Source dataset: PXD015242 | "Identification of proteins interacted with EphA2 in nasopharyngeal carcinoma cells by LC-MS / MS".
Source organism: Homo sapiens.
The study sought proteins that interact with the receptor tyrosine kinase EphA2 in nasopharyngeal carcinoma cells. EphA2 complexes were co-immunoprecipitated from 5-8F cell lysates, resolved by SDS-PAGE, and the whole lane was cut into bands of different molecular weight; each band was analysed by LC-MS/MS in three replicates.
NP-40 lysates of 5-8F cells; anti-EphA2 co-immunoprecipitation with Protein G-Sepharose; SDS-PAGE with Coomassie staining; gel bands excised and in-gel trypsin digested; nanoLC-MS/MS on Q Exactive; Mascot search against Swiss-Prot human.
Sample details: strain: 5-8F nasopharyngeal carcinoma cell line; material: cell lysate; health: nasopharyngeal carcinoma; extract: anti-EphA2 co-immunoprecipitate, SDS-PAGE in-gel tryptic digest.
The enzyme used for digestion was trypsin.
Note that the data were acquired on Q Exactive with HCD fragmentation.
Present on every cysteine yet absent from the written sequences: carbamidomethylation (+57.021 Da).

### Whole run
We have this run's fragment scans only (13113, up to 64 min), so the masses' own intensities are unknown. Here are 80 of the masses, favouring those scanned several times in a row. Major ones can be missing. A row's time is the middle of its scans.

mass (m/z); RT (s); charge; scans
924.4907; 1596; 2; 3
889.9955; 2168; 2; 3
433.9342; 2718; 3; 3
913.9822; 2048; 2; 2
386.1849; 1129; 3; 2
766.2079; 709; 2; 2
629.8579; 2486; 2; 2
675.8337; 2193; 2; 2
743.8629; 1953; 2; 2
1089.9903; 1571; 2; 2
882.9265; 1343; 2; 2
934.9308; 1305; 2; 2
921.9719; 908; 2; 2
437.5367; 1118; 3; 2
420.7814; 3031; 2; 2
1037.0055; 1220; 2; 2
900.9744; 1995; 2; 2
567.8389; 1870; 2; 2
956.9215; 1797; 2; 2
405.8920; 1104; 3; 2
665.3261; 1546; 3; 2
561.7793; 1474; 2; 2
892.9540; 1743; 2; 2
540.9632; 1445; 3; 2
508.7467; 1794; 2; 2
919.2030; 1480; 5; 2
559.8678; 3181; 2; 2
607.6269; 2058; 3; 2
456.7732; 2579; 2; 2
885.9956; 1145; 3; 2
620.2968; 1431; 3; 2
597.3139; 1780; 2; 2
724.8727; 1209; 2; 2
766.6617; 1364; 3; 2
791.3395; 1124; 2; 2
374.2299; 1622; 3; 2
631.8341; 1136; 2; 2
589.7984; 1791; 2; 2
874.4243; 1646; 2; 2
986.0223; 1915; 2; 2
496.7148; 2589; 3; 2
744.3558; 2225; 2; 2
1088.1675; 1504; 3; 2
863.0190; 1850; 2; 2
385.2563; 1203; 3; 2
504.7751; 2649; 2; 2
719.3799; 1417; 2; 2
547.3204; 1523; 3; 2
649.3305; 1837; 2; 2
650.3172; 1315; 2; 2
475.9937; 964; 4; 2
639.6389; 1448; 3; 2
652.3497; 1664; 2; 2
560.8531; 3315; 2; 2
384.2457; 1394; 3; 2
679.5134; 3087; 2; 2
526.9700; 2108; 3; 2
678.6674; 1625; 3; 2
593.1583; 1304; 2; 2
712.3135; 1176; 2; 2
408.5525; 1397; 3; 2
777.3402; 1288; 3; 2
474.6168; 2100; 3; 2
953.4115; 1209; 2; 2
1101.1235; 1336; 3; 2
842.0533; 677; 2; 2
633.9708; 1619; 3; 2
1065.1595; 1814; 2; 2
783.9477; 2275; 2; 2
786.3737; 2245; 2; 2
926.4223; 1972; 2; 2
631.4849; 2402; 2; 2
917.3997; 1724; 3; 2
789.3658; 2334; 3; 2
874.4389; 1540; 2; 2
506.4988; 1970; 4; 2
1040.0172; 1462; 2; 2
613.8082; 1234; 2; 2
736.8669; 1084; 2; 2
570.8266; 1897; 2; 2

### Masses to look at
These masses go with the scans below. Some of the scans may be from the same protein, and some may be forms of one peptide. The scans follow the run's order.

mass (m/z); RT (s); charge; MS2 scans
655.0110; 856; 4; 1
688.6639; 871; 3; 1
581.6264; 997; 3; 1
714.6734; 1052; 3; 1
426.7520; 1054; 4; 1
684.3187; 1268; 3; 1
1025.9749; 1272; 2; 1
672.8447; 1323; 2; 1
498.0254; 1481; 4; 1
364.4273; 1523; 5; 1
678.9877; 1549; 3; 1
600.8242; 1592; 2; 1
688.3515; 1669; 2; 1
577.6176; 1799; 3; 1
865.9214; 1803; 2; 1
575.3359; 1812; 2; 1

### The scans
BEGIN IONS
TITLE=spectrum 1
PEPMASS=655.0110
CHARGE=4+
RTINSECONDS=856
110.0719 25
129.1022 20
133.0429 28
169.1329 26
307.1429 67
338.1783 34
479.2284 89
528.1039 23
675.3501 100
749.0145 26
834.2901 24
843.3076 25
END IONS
Peptide matches:
#1 ADCGHPCM(ox)APCHTSSPCPVTACK (60%)
Source protein: Transcriptional repressor NF-X1 (NFX1, Q12986), if the peptide is right
Assigned peaks: 675.3501 = y6+, 479.2284 = y4+, 307.1429 = y2+, 338.1783 = y6++, 133.0429 = C(cam) immonium, 110.0719 = H immonium, 843.3076 = b15++, 834.2901 = b15-H2O++, 129.1022 = y1-H2O+

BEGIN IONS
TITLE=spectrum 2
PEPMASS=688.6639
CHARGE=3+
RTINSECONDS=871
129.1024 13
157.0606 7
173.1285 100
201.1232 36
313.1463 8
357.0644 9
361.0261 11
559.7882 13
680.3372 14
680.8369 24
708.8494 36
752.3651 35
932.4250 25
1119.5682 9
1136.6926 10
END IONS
Peptide matches:
#1 SLSSGESGPGSPTHSHSLSPR (90%)
Source protein: Microtubule-associated serine/threonine-protein kinase 2 (MAST2, Q6P0Q8)
Assigned peaks: 173.1285 = a2+, 201.1232 = b2+, 708.8494 = y14++, 752.3651 = y15++, 932.4250 = y19++, 680.8369 = y13++ 13C, 680.3372 = y13++, 559.7882 = y10++

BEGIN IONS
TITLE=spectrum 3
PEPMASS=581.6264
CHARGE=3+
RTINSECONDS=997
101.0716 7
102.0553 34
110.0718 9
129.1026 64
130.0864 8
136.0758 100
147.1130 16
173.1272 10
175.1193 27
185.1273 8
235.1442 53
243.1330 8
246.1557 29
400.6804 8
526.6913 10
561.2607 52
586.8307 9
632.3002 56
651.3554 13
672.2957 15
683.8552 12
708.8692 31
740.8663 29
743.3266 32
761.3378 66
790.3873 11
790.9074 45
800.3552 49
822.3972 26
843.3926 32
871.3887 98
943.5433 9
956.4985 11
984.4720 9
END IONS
Peptide matches: none found
Seems to contain ions of: RQEEEAGALEAGEEAR, 3+, precursor 582.28. Ions: 175.1193 = y1+, 246.1557 = y2+, 561.2607 = y5+, 632.3002 = y6+, 672.2957 = b5+, 743.3266 = b6+, 761.3378 = y7+, 800.3552 = b7+, 871.3887 = b8+, 984.4720 = b9+

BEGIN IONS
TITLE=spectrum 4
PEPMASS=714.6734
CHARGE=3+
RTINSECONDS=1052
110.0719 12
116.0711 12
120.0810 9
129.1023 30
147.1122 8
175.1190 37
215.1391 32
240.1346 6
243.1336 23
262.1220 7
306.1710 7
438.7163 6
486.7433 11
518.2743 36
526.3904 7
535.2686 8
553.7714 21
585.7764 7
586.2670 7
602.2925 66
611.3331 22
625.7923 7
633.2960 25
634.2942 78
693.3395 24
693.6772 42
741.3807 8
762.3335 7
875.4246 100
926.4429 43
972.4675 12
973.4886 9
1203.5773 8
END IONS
Peptide matches:
#1 LEDFRVDPPM(ox)GEEGNHKR (90%)
Source protein: La-related protein 1 (LARP1, Q6PKG0)
Assigned peaks: 875.4246 = b7+, 634.2942 = y11++, 602.2925 = y11-CH4SO++, 926.4429 = y8+, 693.6772 = parent-CH4SO+++ 13C, 175.1190 = y1+, 518.2743 = int(DFRV), 215.1391 = a2+, 693.3395 = parent-CH4SO+++, 243.1336 = b2+, 611.3331 = y5+, 553.7714 = y10-CH4SO++, 972.4675 = b8+, 110.0719 = H immonium, 486.7433 = b8++, 120.0810 = F immonium, 1203.5773 = y11-CH4SO+, 535.2686 = b9++, 585.7764 = y10++, 306.1710 = y5++

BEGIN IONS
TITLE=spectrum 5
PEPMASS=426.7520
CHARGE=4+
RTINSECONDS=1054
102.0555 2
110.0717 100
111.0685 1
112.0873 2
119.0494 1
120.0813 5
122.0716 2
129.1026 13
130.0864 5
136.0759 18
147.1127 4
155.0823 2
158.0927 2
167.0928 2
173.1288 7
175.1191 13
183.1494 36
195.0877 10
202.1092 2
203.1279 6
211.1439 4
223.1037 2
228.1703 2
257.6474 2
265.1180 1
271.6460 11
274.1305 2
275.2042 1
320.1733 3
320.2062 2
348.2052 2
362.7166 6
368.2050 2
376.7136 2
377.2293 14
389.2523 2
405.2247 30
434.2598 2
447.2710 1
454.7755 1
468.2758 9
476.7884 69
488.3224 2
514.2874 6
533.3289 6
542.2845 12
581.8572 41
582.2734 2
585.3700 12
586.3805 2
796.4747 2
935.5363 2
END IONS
Peptide matches:
#1 HGPLHPIPNRPVLTR (99%)
Source protein: PR domain zinc finger protein 10 (PRDM10, Q9NQV6)
Assigned peaks: 110.0717 = H immonium, 476.7884 = y8++, 581.8572 = y10++, 183.1494 = int(PL-CO), 405.2247 = b4+, 377.2293 = a4+, 175.1191 = y1+, 542.2845 = b5+, 585.3700 = y5+, 271.6460 = b5++, 195.0877 = b2+, 468.2758 = y8-NH3++, 514.2874 = a5+, 533.3289 = y9++, 211.1439 = int(PL), 320.1733 = b6++, 935.5363 = y8-NH3+, 389.2523 = y3+, 112.0873 = R-NH3 immonium, 376.7136 = b7++, 158.0927 = y1-NH3+, 155.0823 = int(GP), 274.1305 = b3-H2O+, 167.0928 = a2+, 348.2052 = int(PLH), 488.3224 = y4+, 368.2050 = int(PNR)

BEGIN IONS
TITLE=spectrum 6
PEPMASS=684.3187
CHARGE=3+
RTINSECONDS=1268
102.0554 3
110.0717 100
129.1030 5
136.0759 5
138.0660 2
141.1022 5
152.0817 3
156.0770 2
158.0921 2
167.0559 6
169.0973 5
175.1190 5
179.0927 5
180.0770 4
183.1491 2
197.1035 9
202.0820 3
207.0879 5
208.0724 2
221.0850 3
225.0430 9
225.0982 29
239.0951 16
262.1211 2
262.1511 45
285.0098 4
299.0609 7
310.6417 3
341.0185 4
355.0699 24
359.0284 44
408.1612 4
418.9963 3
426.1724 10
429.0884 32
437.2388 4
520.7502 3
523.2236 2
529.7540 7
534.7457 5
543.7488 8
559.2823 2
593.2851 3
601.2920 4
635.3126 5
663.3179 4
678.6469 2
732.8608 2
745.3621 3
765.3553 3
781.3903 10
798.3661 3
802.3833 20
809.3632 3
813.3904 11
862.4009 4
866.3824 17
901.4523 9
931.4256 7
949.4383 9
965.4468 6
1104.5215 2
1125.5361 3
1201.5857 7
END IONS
Peptide matches:
#1 HSSNPPLESHVGWVM(ox)DSR (99%)
Source protein: La-related protein 1 (LARP1, Q6PKG0)
Assigned peaks: 110.0717 = H immonium, 262.1511 = y2+, 225.0982 = b2+, 802.3833 = y7-CH4SO+, 866.3824 = y7+, 813.3904 = y14++, 781.3903 = y14-CH4SO++, 426.1724 = b4+, 949.4383 = b9+, 901.4523 = y8-CH4SO+, 197.1035 = a2+, 543.7488 = b10++, 931.4256 = b9-H2O+, 965.4468 = y8+, 207.0879 = b2-H2O+, 534.7457 = b10-H2O++, 175.1190 = y1+, 408.1612 = b4-H2O+, 862.4009 = b8+, 437.2388 = int(PPLE), 593.2851 = b11++, 809.3632 = y6+, 1125.5361 = y10-CH4SO+, 745.3621 = y6-CH4SO+, 102.0554 = E immonium, 202.0820 = int(SN), 310.6417 = b6++, 158.0921 = y1-NH3+, 678.6469 = parent-NH3+++, 523.2236 = b5+, 559.2823 = y5-CH4SO+

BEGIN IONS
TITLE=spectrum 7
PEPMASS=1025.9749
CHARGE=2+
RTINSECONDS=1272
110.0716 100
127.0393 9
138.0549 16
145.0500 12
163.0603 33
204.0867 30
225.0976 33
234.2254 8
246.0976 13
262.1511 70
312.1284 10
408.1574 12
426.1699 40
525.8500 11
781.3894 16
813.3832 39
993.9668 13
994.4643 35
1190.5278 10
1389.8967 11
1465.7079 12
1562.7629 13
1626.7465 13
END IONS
The same neutral mass as scan 6, in a different charge state and at about the same time. Shared peaks include scan 6's b2+, b4+, y2+ and y14++.
Peptide matches:
#1 HSSNPPLESHVGWVM(ox)DSR (60%)
Source protein: La-related protein 1 (LARP1, Q6PKG0), if the peptide is right
Assigned peaks: 110.0716 = H immonium, 262.1511 = y2+, 426.1699 = b4+, 813.3832 = y14++, 225.0976 = b2+, 781.3894 = y14-CH4SO++, 993.9668 = parent-CH4SO++, 408.1574 = b4-H2O+, 312.1284 = b3+

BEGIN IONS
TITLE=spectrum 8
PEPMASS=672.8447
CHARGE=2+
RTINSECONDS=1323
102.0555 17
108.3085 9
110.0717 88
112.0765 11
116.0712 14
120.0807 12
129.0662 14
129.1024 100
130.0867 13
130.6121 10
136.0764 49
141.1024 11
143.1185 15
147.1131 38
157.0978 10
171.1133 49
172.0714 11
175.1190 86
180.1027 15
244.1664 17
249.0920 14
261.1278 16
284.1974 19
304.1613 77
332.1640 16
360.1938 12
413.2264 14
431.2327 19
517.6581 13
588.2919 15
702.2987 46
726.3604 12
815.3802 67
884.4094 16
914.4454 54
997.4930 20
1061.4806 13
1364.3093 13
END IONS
Peptide matches:
#1 VALM(ox)VLCETHR (99%)
Source protein: Histone-lysine N-methyltransferase EHMT2 (EHMT2, Q96KQ7)
Assigned peaks: 110.0717 = H immonium, 175.1190 = y1+, 815.3802 = y6+, 914.4454 = y7+, 171.1133 = b2+, 702.2987 = y5+, 997.4930 = y8-CH4SO+, 284.1974 = b3+, 431.2327 = b4+, 102.0555 = E immonium, 261.1278 = int(LM(ox)), 332.1640 = int(ALM(ox)), 143.1185 = a2+, 413.2264 = y3+, 1061.4806 = y8+, 360.1938 = int(LM(ox)V)

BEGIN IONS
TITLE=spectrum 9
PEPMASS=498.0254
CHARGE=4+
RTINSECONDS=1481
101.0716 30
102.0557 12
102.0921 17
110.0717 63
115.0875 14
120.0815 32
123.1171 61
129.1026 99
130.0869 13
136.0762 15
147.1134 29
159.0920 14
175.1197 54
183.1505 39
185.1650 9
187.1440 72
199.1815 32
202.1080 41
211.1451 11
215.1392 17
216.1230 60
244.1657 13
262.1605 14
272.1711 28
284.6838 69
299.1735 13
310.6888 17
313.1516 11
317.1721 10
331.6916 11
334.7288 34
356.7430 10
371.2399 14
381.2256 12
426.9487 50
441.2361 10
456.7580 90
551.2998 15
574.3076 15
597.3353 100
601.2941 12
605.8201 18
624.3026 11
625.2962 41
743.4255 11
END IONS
Peptide matches:
#1 HKWVPLQIDM(ox)KPEVPR (90%)
Source protein: La-related protein 1 (LARP1, Q6PKG0)
Assigned peaks: 597.3353 = y5+, 110.0717 = H immonium, 175.1197 = y1+, 101.0716 = Q immonium, 272.1711 = y2+, 605.8201 = y10-H2O++, 371.2399 = y3+, 159.0920 = W immonium, 299.1735 = y5++, 381.2256 = b6++, 102.0557 = E immonium

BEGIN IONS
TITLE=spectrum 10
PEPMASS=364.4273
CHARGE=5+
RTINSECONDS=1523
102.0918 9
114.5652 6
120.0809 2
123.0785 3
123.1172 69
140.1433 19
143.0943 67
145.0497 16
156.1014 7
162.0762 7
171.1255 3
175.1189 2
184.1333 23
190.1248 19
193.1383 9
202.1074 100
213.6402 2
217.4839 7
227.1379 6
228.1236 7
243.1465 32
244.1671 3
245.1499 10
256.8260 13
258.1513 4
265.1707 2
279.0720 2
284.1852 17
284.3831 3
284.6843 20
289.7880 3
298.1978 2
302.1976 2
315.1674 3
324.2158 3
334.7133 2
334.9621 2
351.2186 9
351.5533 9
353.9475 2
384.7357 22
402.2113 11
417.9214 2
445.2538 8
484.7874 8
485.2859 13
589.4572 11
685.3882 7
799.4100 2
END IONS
Peptide matches: no reliable match

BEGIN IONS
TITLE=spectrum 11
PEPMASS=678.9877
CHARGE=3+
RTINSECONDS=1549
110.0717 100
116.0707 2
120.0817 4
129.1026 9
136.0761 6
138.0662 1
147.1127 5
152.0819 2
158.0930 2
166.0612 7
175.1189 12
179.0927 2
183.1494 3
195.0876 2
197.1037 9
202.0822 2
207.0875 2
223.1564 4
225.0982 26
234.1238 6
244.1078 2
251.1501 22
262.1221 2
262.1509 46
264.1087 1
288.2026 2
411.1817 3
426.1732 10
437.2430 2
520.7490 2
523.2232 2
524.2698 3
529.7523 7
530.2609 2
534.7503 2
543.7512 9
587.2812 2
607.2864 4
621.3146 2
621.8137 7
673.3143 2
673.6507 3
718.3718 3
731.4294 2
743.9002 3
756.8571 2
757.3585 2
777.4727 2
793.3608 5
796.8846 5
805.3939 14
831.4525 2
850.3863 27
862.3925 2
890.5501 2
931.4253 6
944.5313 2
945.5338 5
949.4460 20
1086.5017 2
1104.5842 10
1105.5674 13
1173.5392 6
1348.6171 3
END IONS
Against scan 6, this peptide measures about 15.99 Da lighter. The peaks in common include scan 6's b2+, b4+, b5+, b8+, b9+, b10++, y1+ and y2+. Shifted by that mass, divided by the ion's charge: that scan's y6+ to 793.3608, y7+ to 850.3863, y14++ to 805.3939.
Peptide matches:
#1 HSSNPPLESHVGWVMDSR (99%)
Source protein: La-related protein 1 (LARP1, Q6PKG0)
Assigned peaks: 110.0717 = H immonium, 262.1509 = y2+, 850.3863 = y7+, 225.0982 = b2+, 949.4460 = b9+, 805.3939 = y14++, 175.1189 = y1+, 426.1732 = b4+, 543.7512 = b10++, 197.1037 = a2+, 931.4253 = b9-H2O+, 1173.5392 = y10+, 793.3608 = y6+, 796.8846 = y14-NH3++, 607.2864 = y5+, 524.2698 = int(PPLES), 673.6507 = parent-NH3+++ 13C, 244.1078 = int(GW), 1086.5017 = b10+, 757.3585 = y13++ 13C, 207.0875 = b2-H2O+, 523.2232 = b5+, 158.0930 = y1-NH3+, 862.3925 = b8+, 534.7503 = b10-H2O++, 673.3143 = parent-NH3+++, 587.2812 = y10++, 756.8571 = y13++, 202.0822 = int(SN)

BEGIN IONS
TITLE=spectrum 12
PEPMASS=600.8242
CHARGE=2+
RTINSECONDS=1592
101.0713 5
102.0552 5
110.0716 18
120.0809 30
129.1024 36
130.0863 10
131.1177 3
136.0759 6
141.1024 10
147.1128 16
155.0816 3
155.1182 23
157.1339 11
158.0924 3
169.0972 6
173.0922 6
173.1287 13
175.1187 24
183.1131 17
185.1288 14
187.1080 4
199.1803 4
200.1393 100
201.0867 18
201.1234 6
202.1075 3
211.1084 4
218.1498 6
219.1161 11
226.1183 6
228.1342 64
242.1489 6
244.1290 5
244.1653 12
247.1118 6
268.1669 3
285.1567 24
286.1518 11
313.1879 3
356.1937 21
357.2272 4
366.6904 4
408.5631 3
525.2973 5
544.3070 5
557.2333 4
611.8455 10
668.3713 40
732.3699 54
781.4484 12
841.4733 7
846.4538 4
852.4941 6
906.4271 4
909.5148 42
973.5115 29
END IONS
Peptide matches:
#1 NIGALPVDM(ox)VR (95%)
Source protein: Microtubule-associated serine/threonine-protein kinase 2 (MAST2, Q6P0Q8)
Assigned peaks: 200.1393 = a2+, 228.1342 = b2+, 732.3699 = y6+, 909.5148 = y9-CH4SO+, 668.3713 = y6-CH4SO+, 973.5115 = y9+, 175.1187 = y1+, 285.1567 = b3+, 356.1937 = b4+, 185.1288 = int(AL), 219.1161 = int(M(ox)V-CO), 157.1339 = int(AL-CO), 852.4941 = y8-CH4SO+, 247.1118 = int(M(ox)V), 242.1489 = int(IGA), 366.6904 = y6++, 357.2272 = y3-CH4SO+, 211.1084 = b2-NH3+, 158.0924 = y1-NH3+

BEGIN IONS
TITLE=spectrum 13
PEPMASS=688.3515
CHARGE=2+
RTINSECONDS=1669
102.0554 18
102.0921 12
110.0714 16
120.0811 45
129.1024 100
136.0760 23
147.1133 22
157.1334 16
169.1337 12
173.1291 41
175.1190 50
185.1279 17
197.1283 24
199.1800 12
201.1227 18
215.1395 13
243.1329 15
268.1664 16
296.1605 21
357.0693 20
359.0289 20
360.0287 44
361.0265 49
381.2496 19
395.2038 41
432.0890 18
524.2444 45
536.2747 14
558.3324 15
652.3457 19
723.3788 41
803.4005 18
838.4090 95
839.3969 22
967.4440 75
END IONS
Peptide matches:
#1 (pyro)-QLALEDAKEGYR (90%)
Source protein: La-related protein 1 (LARP1, Q6PKG0)
Assigned peaks: 838.4090 = y7+, 967.4440 = y8+, 175.1190 = y1+, 524.2444 = y4+, 395.2038 = y3+, 723.3788 = y6+, 197.1283 = a2+, 136.0760 = Y immonium, 296.1605 = b3+, 652.3457 = y5+, 102.0554 = E immonium, 185.1279 = int(LA), 268.1664 = a3+, 157.1334 = int(LA-CO), 243.1329 = int(LE), 215.1395 = int(LE-CO)

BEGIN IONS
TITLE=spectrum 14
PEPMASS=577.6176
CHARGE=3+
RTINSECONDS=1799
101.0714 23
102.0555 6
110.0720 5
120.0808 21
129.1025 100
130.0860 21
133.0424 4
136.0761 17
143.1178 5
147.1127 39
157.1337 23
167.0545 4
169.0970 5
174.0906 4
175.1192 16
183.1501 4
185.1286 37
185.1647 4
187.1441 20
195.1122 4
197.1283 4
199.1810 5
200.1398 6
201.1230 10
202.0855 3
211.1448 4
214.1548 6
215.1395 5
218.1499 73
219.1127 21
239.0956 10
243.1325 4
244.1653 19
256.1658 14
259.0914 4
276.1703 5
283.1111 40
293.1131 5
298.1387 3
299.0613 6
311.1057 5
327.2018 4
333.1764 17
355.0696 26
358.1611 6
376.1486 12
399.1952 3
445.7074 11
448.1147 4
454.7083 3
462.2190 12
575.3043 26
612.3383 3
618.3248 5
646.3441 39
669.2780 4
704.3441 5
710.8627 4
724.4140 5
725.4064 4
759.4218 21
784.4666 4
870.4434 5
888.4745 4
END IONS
Peptide matches:
#1 M(ox)YEEFKQLALEDAK (99%)
Source protein: La-related protein 1 (LARP1, Q6PKG0)
Assigned peaks: 129.1025 = y1-H2O+, 218.1499 = y2+, 283.1111 = a2+, 646.3441 = y6+, 147.1127 = y1+, 185.1286 = int(LA), 575.3043 = y5+, 101.0714 = Q immonium, 157.1337 = int(LA-CO), 759.4218 = y7+, 120.0808 = F immonium, 130.0860 = y1-NH3+, 136.0761 = Y immonium, 333.1764 = y3+, 376.1486 = b3-CH4SO+, 462.2190 = y4+, 201.1230 = y2-NH3+, 102.0555 = E immonium, 358.1611 = int(LED), 200.1398 = y2-H2O+, 311.1057 = b2+, 215.1395 = int(LE-CO), 276.1703 = int(FK), 293.1131 = int(YE), 259.0914 = int(EE), 710.8627 = y12++, 243.1325 = int(LE)

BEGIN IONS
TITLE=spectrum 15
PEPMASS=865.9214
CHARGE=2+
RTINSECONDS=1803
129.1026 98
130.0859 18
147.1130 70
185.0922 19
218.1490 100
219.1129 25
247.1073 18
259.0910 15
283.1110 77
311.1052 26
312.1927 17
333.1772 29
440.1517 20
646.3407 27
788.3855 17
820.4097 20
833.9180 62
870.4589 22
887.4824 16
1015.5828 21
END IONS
Same neutral mass as scan 14, in a different charge state and at about the same time. Recurring here: scan 14's b2+, y1+, y2+, y3+ and y6+.
Peptide matches:
#1 M(ox)YEEFKQLALEDAK (99%)
Source protein: La-related protein 1 (LARP1, Q6PKG0)
Assigned peaks: 218.1490 = y2+, 129.1026 = y1-H2O+, 283.1110 = a2+, 147.1130 = y1+, 833.9180 = parent-CH4SO++, 333.1772 = y3+, 646.3407 = y6+, 311.1052 = b2+, 870.4589 = y8-NH3+, 1015.5828 = y9+, 440.1517 = b3+, 247.1073 = b2-CH4SO+, 130.0859 = y1-NH3+, 887.4824 = y8+, 259.0910 = int(EE)

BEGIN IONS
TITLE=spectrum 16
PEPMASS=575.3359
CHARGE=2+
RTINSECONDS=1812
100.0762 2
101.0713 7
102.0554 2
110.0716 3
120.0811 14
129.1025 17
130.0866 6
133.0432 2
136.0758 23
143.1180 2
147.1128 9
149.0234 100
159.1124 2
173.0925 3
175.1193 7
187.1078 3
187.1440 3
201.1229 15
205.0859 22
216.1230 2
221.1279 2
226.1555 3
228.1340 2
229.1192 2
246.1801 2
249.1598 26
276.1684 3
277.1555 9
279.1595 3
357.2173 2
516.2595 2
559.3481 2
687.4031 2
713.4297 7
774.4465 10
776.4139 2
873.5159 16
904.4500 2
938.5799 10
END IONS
Peptide matches:
#1 YIVSQLGLTR (99%)
Source protein: Microtubule-associated serine/threonine-protein kinase 2 (MAST2, Q6P0Q8)
Assigned peaks: 249.1598 = a2+, 136.0758 = Y immonium, 873.5159 = y8+, 774.4465 = y7+, 277.1555 = b2+, 175.1193 = y1+, 101.0713 = Q immonium, 276.1684 = y2+, 559.3481 = y5+

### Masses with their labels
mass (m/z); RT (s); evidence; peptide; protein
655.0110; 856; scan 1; ADCGHPCM(ox)APCHTSSPCPVTACK (uncertain); NFX1, if the peptide is right
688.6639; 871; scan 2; SLSSGESGPGSPTHSHSLSPR; MAST2
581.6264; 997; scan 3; unlabelled; -
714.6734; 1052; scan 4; LEDFRVDPPM(ox)GEEGNHKR; LARP1
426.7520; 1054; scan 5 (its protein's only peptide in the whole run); HGPLHPIPNRPVLTR; PRDM10 (rests on one peptide)
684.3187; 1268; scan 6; HSSNPPLESHVGWVM(ox)DSR; LARP1
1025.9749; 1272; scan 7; HSSNPPLESHVGWVM(ox)DSR (uncertain); LARP1, if the peptide is right
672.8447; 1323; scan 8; VALM(ox)VLCETHR; EHMT2
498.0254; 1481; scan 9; HKWVPLQIDM(ox)KPEVPR; LARP1
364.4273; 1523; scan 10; unlabelled; -
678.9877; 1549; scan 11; HSSNPPLESHVGWVMDSR; LARP1
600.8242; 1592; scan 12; NIGALPVDM(ox)VR; MAST2
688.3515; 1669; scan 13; (pyro)-QLALEDAKEGYR; LARP1
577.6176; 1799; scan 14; M(ox)YEEFKQLALEDAK; LARP1
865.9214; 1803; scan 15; M(ox)YEEFKQLALEDAK; LARP1
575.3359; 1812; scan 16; YIVSQLGLTR; MAST2

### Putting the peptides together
- Scans 2, 12 and 16: 3 peptides of Microtubule-associated serine/threonine-protein kinase 2 (MAST2, Q6P0Q8). These scans cover residues 461-470, 603-613 and 1254-1274 of its 1798 residues.
- Scans 4, 6, 9, 11, 13, 14 and 15: 5 peptides of La-related protein 1 (LARP1, Q6PKG0). These scans cover residues 250-265, 822-839, 931-948 and 1021-1038 of its 1096 residues. Scan 7 may belong here too.